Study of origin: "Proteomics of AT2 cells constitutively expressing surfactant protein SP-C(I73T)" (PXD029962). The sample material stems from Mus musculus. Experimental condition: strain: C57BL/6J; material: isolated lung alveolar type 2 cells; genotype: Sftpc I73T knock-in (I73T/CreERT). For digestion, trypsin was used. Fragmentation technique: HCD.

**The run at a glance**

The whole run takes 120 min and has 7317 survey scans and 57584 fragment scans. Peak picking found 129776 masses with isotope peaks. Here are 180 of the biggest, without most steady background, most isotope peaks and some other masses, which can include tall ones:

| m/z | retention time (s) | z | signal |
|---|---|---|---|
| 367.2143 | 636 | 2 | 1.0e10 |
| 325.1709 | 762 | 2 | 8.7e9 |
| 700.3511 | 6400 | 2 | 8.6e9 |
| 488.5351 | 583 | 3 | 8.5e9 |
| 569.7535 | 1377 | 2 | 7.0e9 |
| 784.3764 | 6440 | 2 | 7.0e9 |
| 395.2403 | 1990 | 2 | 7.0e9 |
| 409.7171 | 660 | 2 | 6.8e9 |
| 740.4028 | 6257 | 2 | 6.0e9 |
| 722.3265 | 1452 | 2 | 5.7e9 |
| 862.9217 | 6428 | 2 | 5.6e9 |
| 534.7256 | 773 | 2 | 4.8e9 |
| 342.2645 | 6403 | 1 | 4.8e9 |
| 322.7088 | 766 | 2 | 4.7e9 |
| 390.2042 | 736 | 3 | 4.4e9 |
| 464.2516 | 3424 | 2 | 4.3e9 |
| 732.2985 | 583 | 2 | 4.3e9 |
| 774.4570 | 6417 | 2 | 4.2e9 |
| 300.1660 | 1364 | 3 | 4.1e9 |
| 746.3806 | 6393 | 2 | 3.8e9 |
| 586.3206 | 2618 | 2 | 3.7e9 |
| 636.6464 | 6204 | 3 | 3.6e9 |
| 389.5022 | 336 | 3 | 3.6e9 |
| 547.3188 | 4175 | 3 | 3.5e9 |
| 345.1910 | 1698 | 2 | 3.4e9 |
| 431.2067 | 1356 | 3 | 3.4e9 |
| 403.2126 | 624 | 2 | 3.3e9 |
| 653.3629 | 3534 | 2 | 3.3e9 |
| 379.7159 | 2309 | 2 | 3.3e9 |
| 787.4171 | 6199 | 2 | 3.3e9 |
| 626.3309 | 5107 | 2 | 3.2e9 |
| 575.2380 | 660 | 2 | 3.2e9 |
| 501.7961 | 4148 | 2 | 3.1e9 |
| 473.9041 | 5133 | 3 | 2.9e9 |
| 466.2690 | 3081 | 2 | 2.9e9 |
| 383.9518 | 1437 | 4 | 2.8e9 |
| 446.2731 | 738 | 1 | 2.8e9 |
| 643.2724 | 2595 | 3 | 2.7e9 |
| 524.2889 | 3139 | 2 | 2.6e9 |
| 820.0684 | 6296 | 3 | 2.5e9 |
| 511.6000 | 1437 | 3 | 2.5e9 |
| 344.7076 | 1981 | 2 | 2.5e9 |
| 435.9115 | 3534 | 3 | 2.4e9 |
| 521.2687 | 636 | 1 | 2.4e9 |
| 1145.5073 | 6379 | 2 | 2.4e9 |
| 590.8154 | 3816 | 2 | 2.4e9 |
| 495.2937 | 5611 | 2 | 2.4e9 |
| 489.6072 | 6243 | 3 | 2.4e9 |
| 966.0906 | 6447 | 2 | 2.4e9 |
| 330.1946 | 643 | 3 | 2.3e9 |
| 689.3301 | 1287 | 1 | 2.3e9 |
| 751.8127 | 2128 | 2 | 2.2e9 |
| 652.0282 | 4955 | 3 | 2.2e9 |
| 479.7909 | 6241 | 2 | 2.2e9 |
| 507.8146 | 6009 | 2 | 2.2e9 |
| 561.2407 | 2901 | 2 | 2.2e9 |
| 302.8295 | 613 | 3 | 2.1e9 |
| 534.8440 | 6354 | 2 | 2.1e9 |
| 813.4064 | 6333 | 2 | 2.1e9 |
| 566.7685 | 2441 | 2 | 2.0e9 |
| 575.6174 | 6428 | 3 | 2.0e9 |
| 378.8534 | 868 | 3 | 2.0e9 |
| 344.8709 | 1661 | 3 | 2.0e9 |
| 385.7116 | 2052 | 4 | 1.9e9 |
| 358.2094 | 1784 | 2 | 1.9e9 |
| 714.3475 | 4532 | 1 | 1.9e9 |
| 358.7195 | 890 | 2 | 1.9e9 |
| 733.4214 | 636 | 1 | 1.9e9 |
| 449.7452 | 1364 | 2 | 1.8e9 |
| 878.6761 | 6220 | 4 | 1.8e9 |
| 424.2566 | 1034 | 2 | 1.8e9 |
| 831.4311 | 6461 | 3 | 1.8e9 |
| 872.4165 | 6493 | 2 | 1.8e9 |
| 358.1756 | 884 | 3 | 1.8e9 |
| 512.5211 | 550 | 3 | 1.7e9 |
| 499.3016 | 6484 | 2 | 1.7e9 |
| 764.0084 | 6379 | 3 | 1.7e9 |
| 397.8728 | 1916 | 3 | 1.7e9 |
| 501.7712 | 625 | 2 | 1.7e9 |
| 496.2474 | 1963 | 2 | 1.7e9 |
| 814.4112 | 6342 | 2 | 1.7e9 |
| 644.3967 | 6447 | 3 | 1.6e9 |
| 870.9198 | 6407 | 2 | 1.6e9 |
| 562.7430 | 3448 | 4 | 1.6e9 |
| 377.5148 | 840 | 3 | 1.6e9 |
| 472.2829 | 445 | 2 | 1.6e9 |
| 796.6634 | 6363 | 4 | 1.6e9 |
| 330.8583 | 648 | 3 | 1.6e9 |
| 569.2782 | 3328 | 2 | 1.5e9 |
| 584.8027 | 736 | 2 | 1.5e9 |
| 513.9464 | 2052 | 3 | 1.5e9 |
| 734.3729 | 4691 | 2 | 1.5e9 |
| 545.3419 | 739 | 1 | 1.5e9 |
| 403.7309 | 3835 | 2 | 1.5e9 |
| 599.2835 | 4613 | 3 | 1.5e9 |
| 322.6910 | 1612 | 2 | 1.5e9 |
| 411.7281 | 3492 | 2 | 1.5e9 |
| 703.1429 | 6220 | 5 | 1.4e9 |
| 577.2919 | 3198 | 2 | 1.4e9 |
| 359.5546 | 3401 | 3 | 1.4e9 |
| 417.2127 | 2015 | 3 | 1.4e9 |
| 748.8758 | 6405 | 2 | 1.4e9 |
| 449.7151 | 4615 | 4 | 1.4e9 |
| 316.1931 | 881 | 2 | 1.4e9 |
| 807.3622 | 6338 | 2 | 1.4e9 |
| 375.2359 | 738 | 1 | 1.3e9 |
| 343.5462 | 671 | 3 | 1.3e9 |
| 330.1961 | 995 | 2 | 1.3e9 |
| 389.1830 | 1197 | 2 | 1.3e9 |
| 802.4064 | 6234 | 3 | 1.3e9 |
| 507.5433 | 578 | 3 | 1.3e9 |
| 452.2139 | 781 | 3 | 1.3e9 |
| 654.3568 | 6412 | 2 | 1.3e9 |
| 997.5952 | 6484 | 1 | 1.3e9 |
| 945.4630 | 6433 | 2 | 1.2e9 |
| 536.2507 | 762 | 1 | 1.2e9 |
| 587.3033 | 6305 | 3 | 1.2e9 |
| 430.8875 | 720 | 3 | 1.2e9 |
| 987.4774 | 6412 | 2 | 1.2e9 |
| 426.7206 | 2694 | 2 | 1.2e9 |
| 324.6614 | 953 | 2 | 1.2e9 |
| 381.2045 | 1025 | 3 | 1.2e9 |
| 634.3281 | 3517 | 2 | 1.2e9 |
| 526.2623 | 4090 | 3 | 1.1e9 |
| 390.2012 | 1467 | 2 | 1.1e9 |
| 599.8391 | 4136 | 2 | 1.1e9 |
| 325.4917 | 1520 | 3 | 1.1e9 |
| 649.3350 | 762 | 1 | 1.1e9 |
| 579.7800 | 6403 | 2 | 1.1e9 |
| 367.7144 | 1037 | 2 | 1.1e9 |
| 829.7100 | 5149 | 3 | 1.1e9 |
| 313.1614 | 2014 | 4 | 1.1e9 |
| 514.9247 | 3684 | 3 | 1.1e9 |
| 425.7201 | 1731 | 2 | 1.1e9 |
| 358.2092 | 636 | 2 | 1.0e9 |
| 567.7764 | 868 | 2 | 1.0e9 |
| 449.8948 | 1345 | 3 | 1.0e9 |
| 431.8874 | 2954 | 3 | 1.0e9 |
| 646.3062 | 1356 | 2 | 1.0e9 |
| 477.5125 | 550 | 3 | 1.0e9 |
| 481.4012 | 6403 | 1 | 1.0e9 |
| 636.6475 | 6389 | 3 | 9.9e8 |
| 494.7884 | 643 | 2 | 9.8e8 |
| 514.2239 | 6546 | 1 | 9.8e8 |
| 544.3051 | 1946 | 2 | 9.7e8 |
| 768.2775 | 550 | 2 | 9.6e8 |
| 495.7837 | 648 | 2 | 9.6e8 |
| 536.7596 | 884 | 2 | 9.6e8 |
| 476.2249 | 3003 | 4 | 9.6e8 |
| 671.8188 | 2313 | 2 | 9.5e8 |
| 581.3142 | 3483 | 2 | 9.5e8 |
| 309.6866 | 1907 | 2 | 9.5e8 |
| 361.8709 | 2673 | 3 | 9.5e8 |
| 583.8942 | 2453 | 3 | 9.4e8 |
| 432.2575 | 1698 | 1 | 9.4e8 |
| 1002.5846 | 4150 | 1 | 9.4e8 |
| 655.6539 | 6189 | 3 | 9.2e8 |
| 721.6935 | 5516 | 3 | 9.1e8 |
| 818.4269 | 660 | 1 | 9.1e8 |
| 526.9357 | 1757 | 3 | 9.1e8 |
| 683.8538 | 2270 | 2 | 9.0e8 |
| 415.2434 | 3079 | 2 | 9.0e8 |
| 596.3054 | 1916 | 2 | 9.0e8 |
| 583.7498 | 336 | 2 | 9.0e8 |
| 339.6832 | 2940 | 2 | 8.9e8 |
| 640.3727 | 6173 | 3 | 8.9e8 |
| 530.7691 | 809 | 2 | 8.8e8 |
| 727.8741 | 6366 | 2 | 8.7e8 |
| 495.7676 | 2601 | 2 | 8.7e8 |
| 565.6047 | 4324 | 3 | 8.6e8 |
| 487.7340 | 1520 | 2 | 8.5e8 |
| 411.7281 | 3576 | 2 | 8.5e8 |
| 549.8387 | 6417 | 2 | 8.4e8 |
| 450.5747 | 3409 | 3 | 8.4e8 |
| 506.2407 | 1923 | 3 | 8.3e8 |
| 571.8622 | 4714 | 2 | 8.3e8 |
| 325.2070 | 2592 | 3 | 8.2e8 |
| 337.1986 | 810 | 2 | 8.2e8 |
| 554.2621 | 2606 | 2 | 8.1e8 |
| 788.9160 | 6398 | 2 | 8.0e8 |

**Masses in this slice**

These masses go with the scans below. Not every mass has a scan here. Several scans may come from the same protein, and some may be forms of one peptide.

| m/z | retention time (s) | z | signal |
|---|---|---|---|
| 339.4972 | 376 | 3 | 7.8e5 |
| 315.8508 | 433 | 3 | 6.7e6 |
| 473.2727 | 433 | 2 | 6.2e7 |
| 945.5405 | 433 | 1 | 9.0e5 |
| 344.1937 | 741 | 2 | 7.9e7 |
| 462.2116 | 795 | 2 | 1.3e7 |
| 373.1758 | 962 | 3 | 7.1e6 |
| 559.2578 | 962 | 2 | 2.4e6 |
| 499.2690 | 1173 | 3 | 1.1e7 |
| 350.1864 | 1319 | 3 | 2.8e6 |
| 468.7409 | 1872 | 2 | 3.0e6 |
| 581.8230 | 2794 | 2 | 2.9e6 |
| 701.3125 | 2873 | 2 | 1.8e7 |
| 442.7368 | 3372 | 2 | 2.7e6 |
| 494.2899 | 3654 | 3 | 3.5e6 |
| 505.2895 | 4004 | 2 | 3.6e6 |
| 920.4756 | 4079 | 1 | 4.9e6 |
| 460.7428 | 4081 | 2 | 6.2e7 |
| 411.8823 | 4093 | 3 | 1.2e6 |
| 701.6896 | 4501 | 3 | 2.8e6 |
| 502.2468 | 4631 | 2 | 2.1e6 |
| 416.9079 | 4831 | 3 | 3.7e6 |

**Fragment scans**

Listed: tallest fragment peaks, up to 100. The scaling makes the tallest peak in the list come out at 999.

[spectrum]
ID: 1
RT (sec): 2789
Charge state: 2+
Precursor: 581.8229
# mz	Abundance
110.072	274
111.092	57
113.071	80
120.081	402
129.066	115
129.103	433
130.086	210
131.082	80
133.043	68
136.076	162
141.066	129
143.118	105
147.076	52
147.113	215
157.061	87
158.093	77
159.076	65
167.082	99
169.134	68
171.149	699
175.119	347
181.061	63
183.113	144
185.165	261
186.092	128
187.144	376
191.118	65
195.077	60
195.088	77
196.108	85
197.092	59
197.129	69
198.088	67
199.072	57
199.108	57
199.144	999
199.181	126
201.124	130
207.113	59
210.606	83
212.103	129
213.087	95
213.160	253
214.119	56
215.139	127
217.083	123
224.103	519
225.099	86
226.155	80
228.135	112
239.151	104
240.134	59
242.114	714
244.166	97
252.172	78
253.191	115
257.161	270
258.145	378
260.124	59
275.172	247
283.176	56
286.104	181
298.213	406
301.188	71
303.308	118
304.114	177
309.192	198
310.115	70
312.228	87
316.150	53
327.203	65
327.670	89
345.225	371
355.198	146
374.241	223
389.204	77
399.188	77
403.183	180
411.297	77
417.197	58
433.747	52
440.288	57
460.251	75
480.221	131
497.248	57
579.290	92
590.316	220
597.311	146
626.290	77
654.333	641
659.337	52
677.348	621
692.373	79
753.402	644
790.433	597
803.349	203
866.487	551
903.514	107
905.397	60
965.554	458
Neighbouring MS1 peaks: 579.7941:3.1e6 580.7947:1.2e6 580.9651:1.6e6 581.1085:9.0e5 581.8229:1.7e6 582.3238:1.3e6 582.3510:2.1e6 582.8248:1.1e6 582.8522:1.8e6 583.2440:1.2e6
Annotation: y1+ at 147.113, y2+ at 275.172, y3+ at 374.241, y5+ at 590.316, y6+ at 677.348, y7+ at 790.433, y8+ at 903.514, b2+ at 159.076, b3+ at 260.124, y1-H2O+ at 129.103, y1-NH3+ at 130.086, y2-H2O+ at 257.161, y2-NH3+ at 258.145, y6-H2O+ at 659.337, b2-H2O+ at 141.066, b3-H2O+ at 242.114, b4-H2O+ at 355.198, a2+ at 131.082, internal-SSE-H2O at 286.104, internal-SSE at 304.114, internal-SEV at 316.150, internal-SSEV at 403.183, internal-LSSE at 417.197
Proposed sequence: GTTLLSSEVQK, secure, 99%

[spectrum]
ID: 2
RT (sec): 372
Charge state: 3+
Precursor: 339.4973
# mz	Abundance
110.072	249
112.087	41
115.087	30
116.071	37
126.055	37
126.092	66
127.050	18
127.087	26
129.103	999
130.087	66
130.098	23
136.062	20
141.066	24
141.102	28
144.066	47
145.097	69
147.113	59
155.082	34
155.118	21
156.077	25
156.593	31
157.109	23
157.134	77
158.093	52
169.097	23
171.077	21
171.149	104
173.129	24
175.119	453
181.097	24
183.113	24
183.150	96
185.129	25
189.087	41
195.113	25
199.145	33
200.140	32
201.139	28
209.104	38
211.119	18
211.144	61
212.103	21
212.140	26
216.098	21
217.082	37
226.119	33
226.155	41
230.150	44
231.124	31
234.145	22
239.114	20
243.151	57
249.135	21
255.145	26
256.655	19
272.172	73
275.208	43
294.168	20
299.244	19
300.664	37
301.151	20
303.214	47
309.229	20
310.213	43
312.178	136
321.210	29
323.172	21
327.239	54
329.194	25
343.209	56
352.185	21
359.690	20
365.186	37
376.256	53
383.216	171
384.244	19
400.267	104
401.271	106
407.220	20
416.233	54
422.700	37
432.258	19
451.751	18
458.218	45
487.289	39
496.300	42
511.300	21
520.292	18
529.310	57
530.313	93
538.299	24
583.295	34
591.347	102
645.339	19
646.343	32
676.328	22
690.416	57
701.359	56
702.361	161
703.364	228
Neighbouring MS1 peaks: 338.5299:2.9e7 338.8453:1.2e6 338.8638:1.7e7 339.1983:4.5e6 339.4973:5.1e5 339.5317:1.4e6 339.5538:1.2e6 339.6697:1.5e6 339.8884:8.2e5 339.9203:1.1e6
Annotation: y1+ at 175.119, y2+ at 272.172, y3+ at 329.194, y4++ at 243.151, y5++ at 300.664, y6++ at 365.186, y7++ at 422.700, y8++ at 458.218, y1-H2O+ at 157.109, y1-NH3+ at 158.093, y2-NH3+ at 255.145, y5-NH3+ at 583.295, b2-H2O+ at 155.082, a2+ at 145.097, imm R-NH3 at 112.087
Proposed sequence: TADEDRGPR, secure, 99%

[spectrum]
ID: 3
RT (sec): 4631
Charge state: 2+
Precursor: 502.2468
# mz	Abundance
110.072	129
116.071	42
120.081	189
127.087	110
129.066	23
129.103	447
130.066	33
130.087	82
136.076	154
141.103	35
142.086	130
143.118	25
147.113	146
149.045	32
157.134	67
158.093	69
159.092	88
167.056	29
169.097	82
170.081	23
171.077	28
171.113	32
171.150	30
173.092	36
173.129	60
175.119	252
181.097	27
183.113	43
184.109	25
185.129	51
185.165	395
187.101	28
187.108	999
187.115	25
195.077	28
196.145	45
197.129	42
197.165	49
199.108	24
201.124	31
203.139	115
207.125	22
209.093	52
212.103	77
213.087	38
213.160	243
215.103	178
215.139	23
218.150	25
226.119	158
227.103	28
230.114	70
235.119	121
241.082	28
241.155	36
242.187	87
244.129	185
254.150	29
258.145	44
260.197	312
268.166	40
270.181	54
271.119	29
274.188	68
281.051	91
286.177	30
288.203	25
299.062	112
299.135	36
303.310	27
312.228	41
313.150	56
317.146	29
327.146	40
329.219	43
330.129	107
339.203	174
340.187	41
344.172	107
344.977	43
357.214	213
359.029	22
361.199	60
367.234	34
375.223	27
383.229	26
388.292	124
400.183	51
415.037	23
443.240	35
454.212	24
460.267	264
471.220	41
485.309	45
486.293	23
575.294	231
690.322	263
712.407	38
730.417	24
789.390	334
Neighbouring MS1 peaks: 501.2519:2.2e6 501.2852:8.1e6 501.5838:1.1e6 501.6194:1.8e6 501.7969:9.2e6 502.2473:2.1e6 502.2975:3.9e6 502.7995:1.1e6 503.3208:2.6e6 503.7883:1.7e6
Annotation: y1+ at 175.119, y2+ at 361.199, y3+ at 460.267, y4+ at 575.294, y5+ at 690.322, y6+ at 789.390, b2+ at 215.103, y1-NH3+ at 158.093, y2-NH3+ at 344.172, y3-NH3+ at 443.240, a2+ at 187.108, a3+ at 286.177, internal-VDD at 330.129, imm W at 159.092
Proposed sequence: DVVDDVWR, secure, 99%

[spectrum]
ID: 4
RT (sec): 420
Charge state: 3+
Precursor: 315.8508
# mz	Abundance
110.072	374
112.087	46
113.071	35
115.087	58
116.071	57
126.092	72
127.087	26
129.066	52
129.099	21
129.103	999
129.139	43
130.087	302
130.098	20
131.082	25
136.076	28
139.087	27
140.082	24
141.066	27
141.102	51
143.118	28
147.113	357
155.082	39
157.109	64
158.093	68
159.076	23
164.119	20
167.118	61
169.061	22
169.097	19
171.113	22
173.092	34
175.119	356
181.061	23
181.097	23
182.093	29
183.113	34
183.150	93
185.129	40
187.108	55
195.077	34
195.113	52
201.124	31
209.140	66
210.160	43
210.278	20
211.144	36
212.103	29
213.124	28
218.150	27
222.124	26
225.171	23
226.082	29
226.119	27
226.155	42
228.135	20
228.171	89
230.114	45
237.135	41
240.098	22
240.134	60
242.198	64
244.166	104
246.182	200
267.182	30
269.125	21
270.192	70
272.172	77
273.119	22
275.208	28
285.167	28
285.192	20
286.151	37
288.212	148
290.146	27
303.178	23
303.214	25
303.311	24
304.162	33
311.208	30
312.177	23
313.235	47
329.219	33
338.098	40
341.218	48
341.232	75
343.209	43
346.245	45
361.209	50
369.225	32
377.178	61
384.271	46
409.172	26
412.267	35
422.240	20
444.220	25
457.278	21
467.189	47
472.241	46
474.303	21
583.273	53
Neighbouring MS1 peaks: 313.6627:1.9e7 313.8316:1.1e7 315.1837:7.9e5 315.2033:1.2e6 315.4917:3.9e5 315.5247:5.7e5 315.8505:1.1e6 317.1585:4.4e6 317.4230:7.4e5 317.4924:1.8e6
Annotation: y1+ at 147.113, y2+ at 246.182, y3+ at 361.209, b2+ at 228.171, b3+ at 329.219, b4+ at 457.278, y1-H2O+ at 129.103, y1-NH3+ at 130.087, y4-NH3+ at 472.241, b2-H2O+ at 210.160, b2-NH3+ at 211.144, b3-H2O+ at 311.208
Proposed sequence: KVTQQDVK, secure, 99%

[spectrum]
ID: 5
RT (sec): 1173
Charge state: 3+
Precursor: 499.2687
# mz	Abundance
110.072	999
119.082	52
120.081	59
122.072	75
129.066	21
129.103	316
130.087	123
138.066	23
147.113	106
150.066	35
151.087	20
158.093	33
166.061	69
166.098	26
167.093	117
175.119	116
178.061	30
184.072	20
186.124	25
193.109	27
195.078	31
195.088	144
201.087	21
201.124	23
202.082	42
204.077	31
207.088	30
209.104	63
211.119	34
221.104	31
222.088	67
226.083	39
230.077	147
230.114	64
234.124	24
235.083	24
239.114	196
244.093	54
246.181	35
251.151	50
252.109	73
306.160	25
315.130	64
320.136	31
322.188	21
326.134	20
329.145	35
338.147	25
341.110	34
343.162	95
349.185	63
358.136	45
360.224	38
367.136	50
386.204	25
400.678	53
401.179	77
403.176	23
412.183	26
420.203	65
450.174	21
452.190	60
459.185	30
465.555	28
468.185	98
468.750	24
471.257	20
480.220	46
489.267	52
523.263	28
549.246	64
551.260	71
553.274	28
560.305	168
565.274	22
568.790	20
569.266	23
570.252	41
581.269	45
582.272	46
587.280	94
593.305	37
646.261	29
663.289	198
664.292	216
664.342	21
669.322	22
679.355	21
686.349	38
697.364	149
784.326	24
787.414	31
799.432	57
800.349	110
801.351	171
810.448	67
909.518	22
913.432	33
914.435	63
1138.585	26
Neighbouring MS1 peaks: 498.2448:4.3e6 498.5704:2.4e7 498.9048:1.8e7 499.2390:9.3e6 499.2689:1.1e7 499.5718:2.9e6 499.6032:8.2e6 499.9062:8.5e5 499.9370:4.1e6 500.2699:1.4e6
Annotation: y1+ at 147.113, y2+ at 246.181, y3+ at 360.224, y4+ at 489.267, y5+ at 560.305, y6+ at 697.364, y6++ at 349.185, y7+ at 810.448, y8+ at 909.518, y10+ at 1138.585, b5+ at 587.280, b6+ at 686.349, b7+ at 799.432, b8++ at 468.750, b10++ at 568.790, y1-H2O+ at 129.103, y1-NH3+ at 130.087, y4-H2O+ at 471.257, y6-H2O+ at 679.355, b5-H2O+ at 569.266, b5-NH3+ at 570.252, b6-NH3+ at 669.322, internal-AEN at 315.130, internal-HAE-H2O at 320.136, internal-LHA at 322.188, internal-NDV at 329.145, internal-HAE at 338.147, internal-ENV at 343.162, internal-QND at 358.136, internal-HAEN at 452.190, internal-TQND at 459.185, imm H at 110.072
Proposed sequence: KTQNDVLHAENVK, secure, 99%

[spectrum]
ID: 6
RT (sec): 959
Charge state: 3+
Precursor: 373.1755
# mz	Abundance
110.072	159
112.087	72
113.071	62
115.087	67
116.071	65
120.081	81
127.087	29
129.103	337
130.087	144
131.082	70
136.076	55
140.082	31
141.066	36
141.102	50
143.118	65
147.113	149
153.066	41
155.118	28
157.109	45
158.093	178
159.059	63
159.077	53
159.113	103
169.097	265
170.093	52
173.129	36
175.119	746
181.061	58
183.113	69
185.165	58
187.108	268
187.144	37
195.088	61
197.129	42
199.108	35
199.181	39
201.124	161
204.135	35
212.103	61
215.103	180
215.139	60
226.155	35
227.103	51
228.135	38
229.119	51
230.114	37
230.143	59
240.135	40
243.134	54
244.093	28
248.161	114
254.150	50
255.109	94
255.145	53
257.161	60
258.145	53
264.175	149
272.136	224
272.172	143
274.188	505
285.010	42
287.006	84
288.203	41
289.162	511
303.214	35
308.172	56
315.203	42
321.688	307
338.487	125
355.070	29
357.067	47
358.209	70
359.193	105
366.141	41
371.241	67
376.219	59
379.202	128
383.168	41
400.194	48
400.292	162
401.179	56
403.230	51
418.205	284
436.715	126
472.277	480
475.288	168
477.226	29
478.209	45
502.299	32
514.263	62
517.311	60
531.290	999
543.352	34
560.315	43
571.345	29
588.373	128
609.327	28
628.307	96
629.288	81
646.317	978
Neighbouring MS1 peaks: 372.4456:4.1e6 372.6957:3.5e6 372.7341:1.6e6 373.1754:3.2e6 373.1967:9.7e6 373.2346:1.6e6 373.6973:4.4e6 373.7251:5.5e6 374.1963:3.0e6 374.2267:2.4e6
Annotation: y1+ at 175.119, y2+ at 272.172, y3+ at 371.241, y4++ at 264.175, y5++ at 321.688, y6++ at 379.202, y7++ at 436.715, y1-H2O+ at 157.109, y1-NH3+ at 158.093, y2-NH3+ at 255.145, imm R-NH3 at 112.087
Proposed sequence: NMDDDRVPR, secure, 99%

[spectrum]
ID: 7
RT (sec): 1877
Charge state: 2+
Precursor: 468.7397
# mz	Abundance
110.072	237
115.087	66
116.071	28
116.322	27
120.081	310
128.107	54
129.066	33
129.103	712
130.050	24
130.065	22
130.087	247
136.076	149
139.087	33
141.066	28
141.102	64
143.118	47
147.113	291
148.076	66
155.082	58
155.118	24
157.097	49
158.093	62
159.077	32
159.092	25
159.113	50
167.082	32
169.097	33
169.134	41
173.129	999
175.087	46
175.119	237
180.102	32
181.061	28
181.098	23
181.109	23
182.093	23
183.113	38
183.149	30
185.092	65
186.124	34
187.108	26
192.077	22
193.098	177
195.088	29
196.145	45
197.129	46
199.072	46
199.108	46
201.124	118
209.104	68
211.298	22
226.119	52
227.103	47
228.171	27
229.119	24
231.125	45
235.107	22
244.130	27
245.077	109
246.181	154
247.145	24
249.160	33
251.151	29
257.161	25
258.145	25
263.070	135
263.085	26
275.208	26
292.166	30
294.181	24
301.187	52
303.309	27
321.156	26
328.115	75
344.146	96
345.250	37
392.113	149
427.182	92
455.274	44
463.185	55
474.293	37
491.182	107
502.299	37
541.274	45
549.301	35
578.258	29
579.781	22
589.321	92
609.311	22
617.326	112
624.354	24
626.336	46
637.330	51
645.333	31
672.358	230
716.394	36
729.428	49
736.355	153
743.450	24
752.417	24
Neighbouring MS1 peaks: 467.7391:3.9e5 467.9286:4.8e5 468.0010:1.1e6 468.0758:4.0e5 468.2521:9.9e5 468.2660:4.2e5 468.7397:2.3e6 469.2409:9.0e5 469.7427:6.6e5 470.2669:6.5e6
Annotation: y1+ at 147.113, y2+ at 246.181, y3+ at 345.250, y4+ at 474.293, y5+ at 589.321, y6+ at 736.355, b2+ at 201.124, b4+ at 463.185, y1-H2O+ at 129.103, y1-NH3+ at 130.087, y2-H2O+ at 228.171, y6-CH4SO+ at 672.358, b2-H2O+ at 183.113, a2+ at 173.129, internal-DEV at 344.146, internal-M[Oxidation]DE at 392.113, internal-M[Oxidation]DEV at 491.182
Proposed sequence: SLM[Oxidation]DEVVK, secure, 99%

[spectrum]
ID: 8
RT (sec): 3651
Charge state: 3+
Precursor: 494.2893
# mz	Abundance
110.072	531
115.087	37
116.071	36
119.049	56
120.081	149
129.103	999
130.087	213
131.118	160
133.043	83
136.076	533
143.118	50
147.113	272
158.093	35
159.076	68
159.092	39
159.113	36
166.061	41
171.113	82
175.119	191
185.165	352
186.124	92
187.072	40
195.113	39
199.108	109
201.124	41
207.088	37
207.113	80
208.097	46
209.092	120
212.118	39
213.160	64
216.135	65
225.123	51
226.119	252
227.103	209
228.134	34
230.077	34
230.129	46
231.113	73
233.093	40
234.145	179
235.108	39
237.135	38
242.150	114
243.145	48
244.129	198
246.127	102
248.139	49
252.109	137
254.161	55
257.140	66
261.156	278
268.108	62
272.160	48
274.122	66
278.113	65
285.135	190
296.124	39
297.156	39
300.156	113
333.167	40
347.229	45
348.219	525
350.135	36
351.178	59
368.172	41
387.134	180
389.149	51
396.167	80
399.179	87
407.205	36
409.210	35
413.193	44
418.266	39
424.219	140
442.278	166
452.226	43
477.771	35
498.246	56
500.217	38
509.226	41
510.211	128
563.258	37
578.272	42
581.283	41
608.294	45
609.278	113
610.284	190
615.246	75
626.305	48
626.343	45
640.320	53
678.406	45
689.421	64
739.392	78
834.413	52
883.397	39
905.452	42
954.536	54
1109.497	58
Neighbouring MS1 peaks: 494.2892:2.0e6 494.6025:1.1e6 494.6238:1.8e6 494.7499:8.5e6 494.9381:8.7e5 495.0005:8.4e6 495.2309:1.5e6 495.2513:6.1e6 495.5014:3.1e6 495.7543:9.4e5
Annotation: y1+ at 147.113, y2+ at 234.145, y3+ at 347.229, y4+ at 418.266, y7+ at 689.421, y9+ at 954.536, y9++ at 477.771, b2+ at 213.160, y1-H2O+ at 129.103, y1-NH3+ at 130.087, y2-H2O+ at 216.135, y4-NH3++ at 201.124, y12-NH3++ at 626.343, a2+ at 185.165, imm H at 110.072
Proposed sequence: LVQSVHQSLAALSK, secure, 99%

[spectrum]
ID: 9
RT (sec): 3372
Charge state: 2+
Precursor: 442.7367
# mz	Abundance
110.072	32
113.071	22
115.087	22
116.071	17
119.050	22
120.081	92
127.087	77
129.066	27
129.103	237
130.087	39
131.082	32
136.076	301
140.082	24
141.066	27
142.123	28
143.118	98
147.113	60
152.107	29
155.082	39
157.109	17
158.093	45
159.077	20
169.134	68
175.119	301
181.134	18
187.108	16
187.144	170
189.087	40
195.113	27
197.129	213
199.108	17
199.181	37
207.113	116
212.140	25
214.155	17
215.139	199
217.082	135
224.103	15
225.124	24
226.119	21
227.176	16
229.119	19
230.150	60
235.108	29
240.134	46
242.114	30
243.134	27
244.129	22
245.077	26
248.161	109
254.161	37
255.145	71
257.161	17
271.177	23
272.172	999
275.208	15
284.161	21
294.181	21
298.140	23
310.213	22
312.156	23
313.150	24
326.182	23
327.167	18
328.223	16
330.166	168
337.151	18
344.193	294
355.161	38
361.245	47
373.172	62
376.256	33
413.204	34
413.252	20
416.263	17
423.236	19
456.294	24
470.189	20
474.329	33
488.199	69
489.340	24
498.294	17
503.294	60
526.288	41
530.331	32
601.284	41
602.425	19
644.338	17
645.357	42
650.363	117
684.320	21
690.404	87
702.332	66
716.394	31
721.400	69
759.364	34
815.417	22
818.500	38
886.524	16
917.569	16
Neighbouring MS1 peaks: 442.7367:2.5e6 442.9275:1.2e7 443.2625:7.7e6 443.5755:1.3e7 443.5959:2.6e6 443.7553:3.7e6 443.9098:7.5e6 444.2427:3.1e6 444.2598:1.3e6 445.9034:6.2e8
Annotation: y1+ at 175.119, y3+ at 416.263, y4+ at 503.294, y5+ at 650.363, y6+ at 721.400, b2+ at 235.108, y1-H2O+ at 157.109, y1-NH3+ at 158.093, y2-NH3+ at 271.177, a2+ at 207.113, imm F at 120.081, imm Y at 136.076
Proposed sequence: YAFSQLR, secure, 98%

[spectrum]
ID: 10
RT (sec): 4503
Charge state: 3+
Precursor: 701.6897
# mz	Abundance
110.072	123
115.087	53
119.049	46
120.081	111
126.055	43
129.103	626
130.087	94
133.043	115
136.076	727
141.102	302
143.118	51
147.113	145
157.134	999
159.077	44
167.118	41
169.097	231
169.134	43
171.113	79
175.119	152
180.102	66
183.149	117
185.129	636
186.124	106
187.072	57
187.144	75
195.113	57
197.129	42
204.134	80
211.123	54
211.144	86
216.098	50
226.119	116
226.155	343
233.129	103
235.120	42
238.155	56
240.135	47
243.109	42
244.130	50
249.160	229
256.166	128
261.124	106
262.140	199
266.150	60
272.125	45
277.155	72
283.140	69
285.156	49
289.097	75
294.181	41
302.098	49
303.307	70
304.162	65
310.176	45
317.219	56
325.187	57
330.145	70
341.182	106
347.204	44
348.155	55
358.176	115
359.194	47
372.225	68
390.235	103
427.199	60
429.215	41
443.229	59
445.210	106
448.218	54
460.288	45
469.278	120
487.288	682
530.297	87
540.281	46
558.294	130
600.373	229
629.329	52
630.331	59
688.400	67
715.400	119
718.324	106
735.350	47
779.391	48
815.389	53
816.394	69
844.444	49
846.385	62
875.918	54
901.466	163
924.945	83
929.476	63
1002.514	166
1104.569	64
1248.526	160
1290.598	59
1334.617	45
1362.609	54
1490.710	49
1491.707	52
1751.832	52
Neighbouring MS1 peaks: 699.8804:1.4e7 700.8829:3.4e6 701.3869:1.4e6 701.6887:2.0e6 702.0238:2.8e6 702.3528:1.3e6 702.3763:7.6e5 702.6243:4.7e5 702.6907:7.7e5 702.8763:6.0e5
Annotation: y1+ at 147.113, y2+ at 262.140, y3+ at 390.235, y4+ at 487.288, y5+ at 600.373, y6+ at 715.400, y7+ at 844.444, y8+ at 901.466, y9+ at 1002.514, y11+ at 1290.598, y13+ at 1490.710, y15++ at 875.918, b2+ at 185.129, b3+ at 256.166, y1-H2O+ at 129.103, y1-NH3+ at 130.087, y2-H2O+ at 244.130, y3-H2O+ at 372.225, y4-H2O+ at 469.278, b2-H2O+ at 167.118, b3-H2O+ at 238.155, a2+ at 157.134, internal-AP-CO at 141.102, internal-TG at 159.077, internal-AP at 169.097, internal-LP-CO at 183.149, internal-GE at 187.072, internal-PP at 195.113, internal-LP at 211.144, internal-PK at 226.155, internal-PY-CO at 233.129, internal-PY at 261.124, internal-APP at 266.150, internal-C[Carbamidomethyl]Q at 289.097, internal-GED at 302.098, internal-PYS-H2O at 330.145, internal-PKD at 341.182, internal-PYS at 348.155, internal-PPY at 358.176, internal-APPY at 429.215, internal-PPYS at 445.210, internal-PPYSL at 558.294, internal-PPYSLC[Carbamidomethyl] at 718.324, imm C(cam) at 133.043, imm Y at 136.076, y13+ isotope at 1491.707
Proposed sequence: AIAPPYSLC[Carbamidomethyl]QTGEDLPKDK, secure, 99%

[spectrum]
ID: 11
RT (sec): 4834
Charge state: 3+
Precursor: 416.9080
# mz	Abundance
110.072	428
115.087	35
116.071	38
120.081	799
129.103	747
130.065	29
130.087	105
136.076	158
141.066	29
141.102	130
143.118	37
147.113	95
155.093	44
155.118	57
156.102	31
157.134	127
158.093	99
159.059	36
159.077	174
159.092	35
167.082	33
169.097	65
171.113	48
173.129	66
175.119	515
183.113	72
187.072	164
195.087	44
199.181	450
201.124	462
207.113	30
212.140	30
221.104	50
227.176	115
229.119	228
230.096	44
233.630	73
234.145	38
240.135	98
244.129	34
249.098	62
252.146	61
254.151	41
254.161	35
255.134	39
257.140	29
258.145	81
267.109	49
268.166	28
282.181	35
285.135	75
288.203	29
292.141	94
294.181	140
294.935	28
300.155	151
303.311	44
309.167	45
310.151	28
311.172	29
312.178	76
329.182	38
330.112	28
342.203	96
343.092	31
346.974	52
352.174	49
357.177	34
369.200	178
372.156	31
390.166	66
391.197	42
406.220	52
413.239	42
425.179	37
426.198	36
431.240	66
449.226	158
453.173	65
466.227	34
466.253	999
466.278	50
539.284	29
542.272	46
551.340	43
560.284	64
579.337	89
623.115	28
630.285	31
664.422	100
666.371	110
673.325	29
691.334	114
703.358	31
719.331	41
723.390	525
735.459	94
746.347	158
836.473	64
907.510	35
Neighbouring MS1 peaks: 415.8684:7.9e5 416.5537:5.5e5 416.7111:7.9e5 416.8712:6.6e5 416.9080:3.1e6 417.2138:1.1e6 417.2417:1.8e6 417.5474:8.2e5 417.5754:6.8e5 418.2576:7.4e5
Annotation: y1+ at 175.119, y2+ at 312.178, y3+ at 369.200, y4+ at 466.253, y4++ at 233.630, y5+ at 579.337, y6+ at 666.371, y7+ at 723.390, y8+ at 836.473, y9+ at 907.510, b2+ at 227.176, b3+ at 342.203, b4+ at 413.239, y1-NH3+ at 158.093, y3-NH3+ at 352.174, y4-NH3+ at 449.226, a2+ at 199.181, internal-LGS-H2O at 240.135, internal-LGS at 258.145, internal-LPG at 268.166, internal-PGH at 292.141, internal-LDA at 300.155, internal-ALGS at 329.182, internal-DALG at 357.177, imm H at 110.072
Proposed sequence: LLDALGSLPGHR, secure, 99%

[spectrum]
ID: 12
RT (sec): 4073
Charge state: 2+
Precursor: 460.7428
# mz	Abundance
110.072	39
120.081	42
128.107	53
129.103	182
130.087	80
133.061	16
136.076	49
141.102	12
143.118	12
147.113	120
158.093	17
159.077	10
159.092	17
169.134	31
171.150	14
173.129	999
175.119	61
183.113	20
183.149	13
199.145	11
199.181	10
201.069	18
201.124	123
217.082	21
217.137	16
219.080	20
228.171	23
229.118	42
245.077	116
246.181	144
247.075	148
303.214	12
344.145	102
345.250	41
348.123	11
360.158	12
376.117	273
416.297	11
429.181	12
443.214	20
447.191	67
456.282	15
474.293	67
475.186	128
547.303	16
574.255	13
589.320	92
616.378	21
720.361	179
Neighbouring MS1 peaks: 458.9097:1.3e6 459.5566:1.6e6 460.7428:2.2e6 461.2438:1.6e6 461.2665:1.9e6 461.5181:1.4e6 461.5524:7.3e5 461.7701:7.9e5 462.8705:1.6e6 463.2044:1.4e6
Against scan 7, the neutral mass is about 15.99 Da lighter. The peaks in common include scan 7's b2+, y1+, y2+, y3+, y4+ and y5+. Moved by the same mass: scan 7's b4+ to 447.191, y6+ to 720.361.
Annotation: y1+ at 147.113, y2+ at 246.181, y3+ at 345.250, y4+ at 474.293, y5+ at 589.320, y6+ at 720.361, b2+ at 201.124, b4+ at 447.191, y1-H2O+ at 129.103, y1-NH3+ at 130.087, y2-H2O+ at 228.171, y4-H2O+ at 456.282, b2-H2O+ at 183.113, b4-H2O+ at 429.181, a2+ at 173.129, internal-VV-CO at 171.150, internal-VV at 199.145, internal-DE-CO at 217.082, internal-MD-CO at 219.080, internal-EV at 229.118, internal-DE at 245.077, internal-MD at 247.075, internal-DEV at 344.145, internal-LMD at 360.158, internal-MDE at 376.117, internal-DEVV at 443.214, internal-MDEV at 475.186
Proposed sequence: SLMDEVVK, secure, 99%

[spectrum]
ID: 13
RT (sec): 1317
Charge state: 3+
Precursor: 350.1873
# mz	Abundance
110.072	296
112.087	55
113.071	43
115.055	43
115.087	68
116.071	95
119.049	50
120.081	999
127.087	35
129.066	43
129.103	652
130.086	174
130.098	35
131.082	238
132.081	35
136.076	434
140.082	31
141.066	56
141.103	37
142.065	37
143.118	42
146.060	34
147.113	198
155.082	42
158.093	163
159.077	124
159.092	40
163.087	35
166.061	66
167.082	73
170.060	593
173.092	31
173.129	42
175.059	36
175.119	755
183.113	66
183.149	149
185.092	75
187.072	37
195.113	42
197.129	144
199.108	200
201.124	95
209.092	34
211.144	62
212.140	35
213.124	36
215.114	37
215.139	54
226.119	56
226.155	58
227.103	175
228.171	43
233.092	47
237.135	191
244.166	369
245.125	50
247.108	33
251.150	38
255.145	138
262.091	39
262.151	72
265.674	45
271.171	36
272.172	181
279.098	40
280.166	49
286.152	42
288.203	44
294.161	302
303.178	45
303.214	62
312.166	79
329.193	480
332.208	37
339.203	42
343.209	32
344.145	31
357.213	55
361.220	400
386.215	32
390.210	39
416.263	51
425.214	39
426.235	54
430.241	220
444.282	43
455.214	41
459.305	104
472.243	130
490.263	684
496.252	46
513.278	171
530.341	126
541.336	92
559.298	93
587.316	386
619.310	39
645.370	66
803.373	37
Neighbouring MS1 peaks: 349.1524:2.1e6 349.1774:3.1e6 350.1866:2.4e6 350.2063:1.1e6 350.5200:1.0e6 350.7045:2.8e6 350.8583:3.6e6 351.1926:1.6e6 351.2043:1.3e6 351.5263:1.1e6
Annotation: y1+ at 175.119, y2+ at 272.172, y3+ at 329.193, y4+ at 430.241, b2+ at 228.171, b3+ at 357.213, b4+ at 472.243, b5+ at 619.310, y1-NH3+ at 158.093, y2-NH3+ at 255.145, y3-NH3+ at 312.166, y5-H2O+ at 559.298, y7-H2O+ at 803.373, b2-NH3+ at 211.144, b3-H2O+ at 339.203, b4-NH3+ at 455.214, internal-VED at 344.145, imm R-NH3 at 112.087, imm F at 120.081
Proposed sequence: KVEDFTGPR, secure, 99%

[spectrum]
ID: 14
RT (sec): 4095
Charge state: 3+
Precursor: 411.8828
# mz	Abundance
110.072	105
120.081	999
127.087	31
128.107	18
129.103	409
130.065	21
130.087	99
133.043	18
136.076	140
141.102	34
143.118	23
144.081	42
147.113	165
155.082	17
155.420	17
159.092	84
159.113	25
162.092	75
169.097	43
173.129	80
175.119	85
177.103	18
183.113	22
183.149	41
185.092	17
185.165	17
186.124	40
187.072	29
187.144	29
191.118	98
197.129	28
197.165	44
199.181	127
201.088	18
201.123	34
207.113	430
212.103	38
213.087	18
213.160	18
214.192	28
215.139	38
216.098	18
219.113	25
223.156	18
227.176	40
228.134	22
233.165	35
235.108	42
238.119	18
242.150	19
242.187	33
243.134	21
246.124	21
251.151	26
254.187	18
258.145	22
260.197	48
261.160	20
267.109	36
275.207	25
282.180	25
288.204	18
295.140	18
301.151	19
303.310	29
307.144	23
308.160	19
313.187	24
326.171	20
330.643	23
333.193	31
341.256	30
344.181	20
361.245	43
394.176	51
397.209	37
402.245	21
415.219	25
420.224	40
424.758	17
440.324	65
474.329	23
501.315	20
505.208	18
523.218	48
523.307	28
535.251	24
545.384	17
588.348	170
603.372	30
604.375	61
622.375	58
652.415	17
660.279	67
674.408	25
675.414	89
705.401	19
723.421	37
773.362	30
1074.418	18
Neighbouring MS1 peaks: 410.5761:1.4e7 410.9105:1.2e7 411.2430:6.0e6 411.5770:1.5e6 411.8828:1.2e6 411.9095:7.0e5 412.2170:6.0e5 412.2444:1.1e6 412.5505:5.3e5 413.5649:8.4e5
Annotation: y1+ at 147.113, y2+ at 307.144, y3+ at 394.176, y4+ at 523.218, y5+ at 660.279, y5++ at 330.643, y6+ at 773.362, b2+ at 235.108, y1-H2O+ at 129.103, y1-NH3+ at 130.087, y4-H2O+ at 505.208, a2+ at 207.113, imm H at 110.072, imm F at 120.081, imm C(cam) at 133.043
Proposed sequence: SFLLIHESC[Carbamidomethyl]K, secure, 99%

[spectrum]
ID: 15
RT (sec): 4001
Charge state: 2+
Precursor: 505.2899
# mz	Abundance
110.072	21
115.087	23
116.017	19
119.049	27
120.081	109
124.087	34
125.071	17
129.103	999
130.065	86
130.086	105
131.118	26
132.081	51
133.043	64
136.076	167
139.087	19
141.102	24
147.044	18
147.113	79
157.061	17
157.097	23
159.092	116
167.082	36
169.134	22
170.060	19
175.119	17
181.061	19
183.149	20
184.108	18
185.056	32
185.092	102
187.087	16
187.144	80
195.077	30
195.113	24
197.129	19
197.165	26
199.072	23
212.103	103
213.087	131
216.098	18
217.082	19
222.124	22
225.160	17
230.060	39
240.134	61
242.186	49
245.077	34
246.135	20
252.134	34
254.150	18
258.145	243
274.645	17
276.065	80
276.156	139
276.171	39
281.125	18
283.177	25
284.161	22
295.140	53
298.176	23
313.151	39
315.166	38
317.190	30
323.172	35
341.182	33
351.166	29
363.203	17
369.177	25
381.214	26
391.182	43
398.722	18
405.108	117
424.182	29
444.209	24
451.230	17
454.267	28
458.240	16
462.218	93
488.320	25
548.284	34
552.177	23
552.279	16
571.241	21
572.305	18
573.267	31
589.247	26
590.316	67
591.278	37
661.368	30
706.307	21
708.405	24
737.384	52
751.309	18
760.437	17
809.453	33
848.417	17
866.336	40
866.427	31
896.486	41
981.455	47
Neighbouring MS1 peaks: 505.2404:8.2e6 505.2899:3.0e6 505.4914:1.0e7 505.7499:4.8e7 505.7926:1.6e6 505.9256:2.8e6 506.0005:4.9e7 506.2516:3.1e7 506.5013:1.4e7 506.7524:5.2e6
Annotation: y1+ at 175.119, y4+ at 488.320, y6+ at 708.405, y7+ at 809.453, y8+ at 896.486, y5-H2O++ at 317.190, b3-H2O+ at 284.161, b4-H2O+ at 341.182, imm Y at 136.076
Proposed sequence: ISTGYLLSR, probable, 90%

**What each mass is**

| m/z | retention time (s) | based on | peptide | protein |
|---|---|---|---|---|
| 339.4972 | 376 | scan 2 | TADEDRGPR | Eif3a |
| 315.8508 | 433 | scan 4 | KVTQQDVK | Rdx |
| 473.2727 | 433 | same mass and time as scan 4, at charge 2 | KVTQQDVK | Rdx |
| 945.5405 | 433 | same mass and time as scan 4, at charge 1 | KVTQQDVK | Rdx |
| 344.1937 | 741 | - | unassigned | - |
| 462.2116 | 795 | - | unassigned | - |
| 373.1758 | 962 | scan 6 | NMDDDRVPR | Eif3a |
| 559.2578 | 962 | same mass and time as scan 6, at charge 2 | NMDDDRVPR | Eif3a |
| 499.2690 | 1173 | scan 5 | KTQNDVLHAENVK | Rdx |
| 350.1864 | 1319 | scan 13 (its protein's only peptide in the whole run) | KVEDFTGPR | Arxes1 (rests on one peptide) |
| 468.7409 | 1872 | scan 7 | SLM[Oxidation]DEVVK | Pgk1 |
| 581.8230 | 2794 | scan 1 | GTTLLSSEVQK | Dync2h1 |
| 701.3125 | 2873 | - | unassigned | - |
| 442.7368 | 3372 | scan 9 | YAFSQLR | Dync2h1 |
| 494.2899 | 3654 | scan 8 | LVQSVHQSLAALSK | Dync2h1 |
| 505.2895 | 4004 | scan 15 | ISTGYLLSR | Mab21l4 |
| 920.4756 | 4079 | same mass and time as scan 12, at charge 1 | SLMDEVVK | Pgk1 |
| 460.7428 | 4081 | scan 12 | SLMDEVVK | Pgk1 |
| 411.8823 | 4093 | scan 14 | SFLLIHESC[Carbamidomethyl]K | Dync2h1 |
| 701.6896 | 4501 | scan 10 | AIAPPYSLC[Carbamidomethyl]QTGEDLPKDK | Otud4 |
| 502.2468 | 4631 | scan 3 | DVVDDVWR | Dync2h1 |
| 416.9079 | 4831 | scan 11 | LLDALGSLPGHR | Mab21l4 |

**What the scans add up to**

- Scans 1, 3, 8, 9 and 14: 5 peptides of Cytoplasmic dynein 2 heavy chain 1 (Dync2h1, Q45VK7). These scans cover residues 229-236, 2303-2309, 2853-2862, 4085-4098 and 4102-4112 of its 4306 residues.
- Scans 2 and 6: 2 peptides of Eukaryotic translation initiation factor 3 subunit A (Eif3a, P23116). These scans cover residues 1031-1039 and 1112-1120 of its 1344 residues.
- Scans 4 and 5: 2 peptides of Radixin (Rdx, P26043). These scans cover residues 64-71 and 544-556 of its 583 residues.
- Scans 11 and 15: 2 peptides of Protein mab-21-like 4 (Mab21l4, Q8CEZ4). These scans cover residues 253-273 of its 452 residues.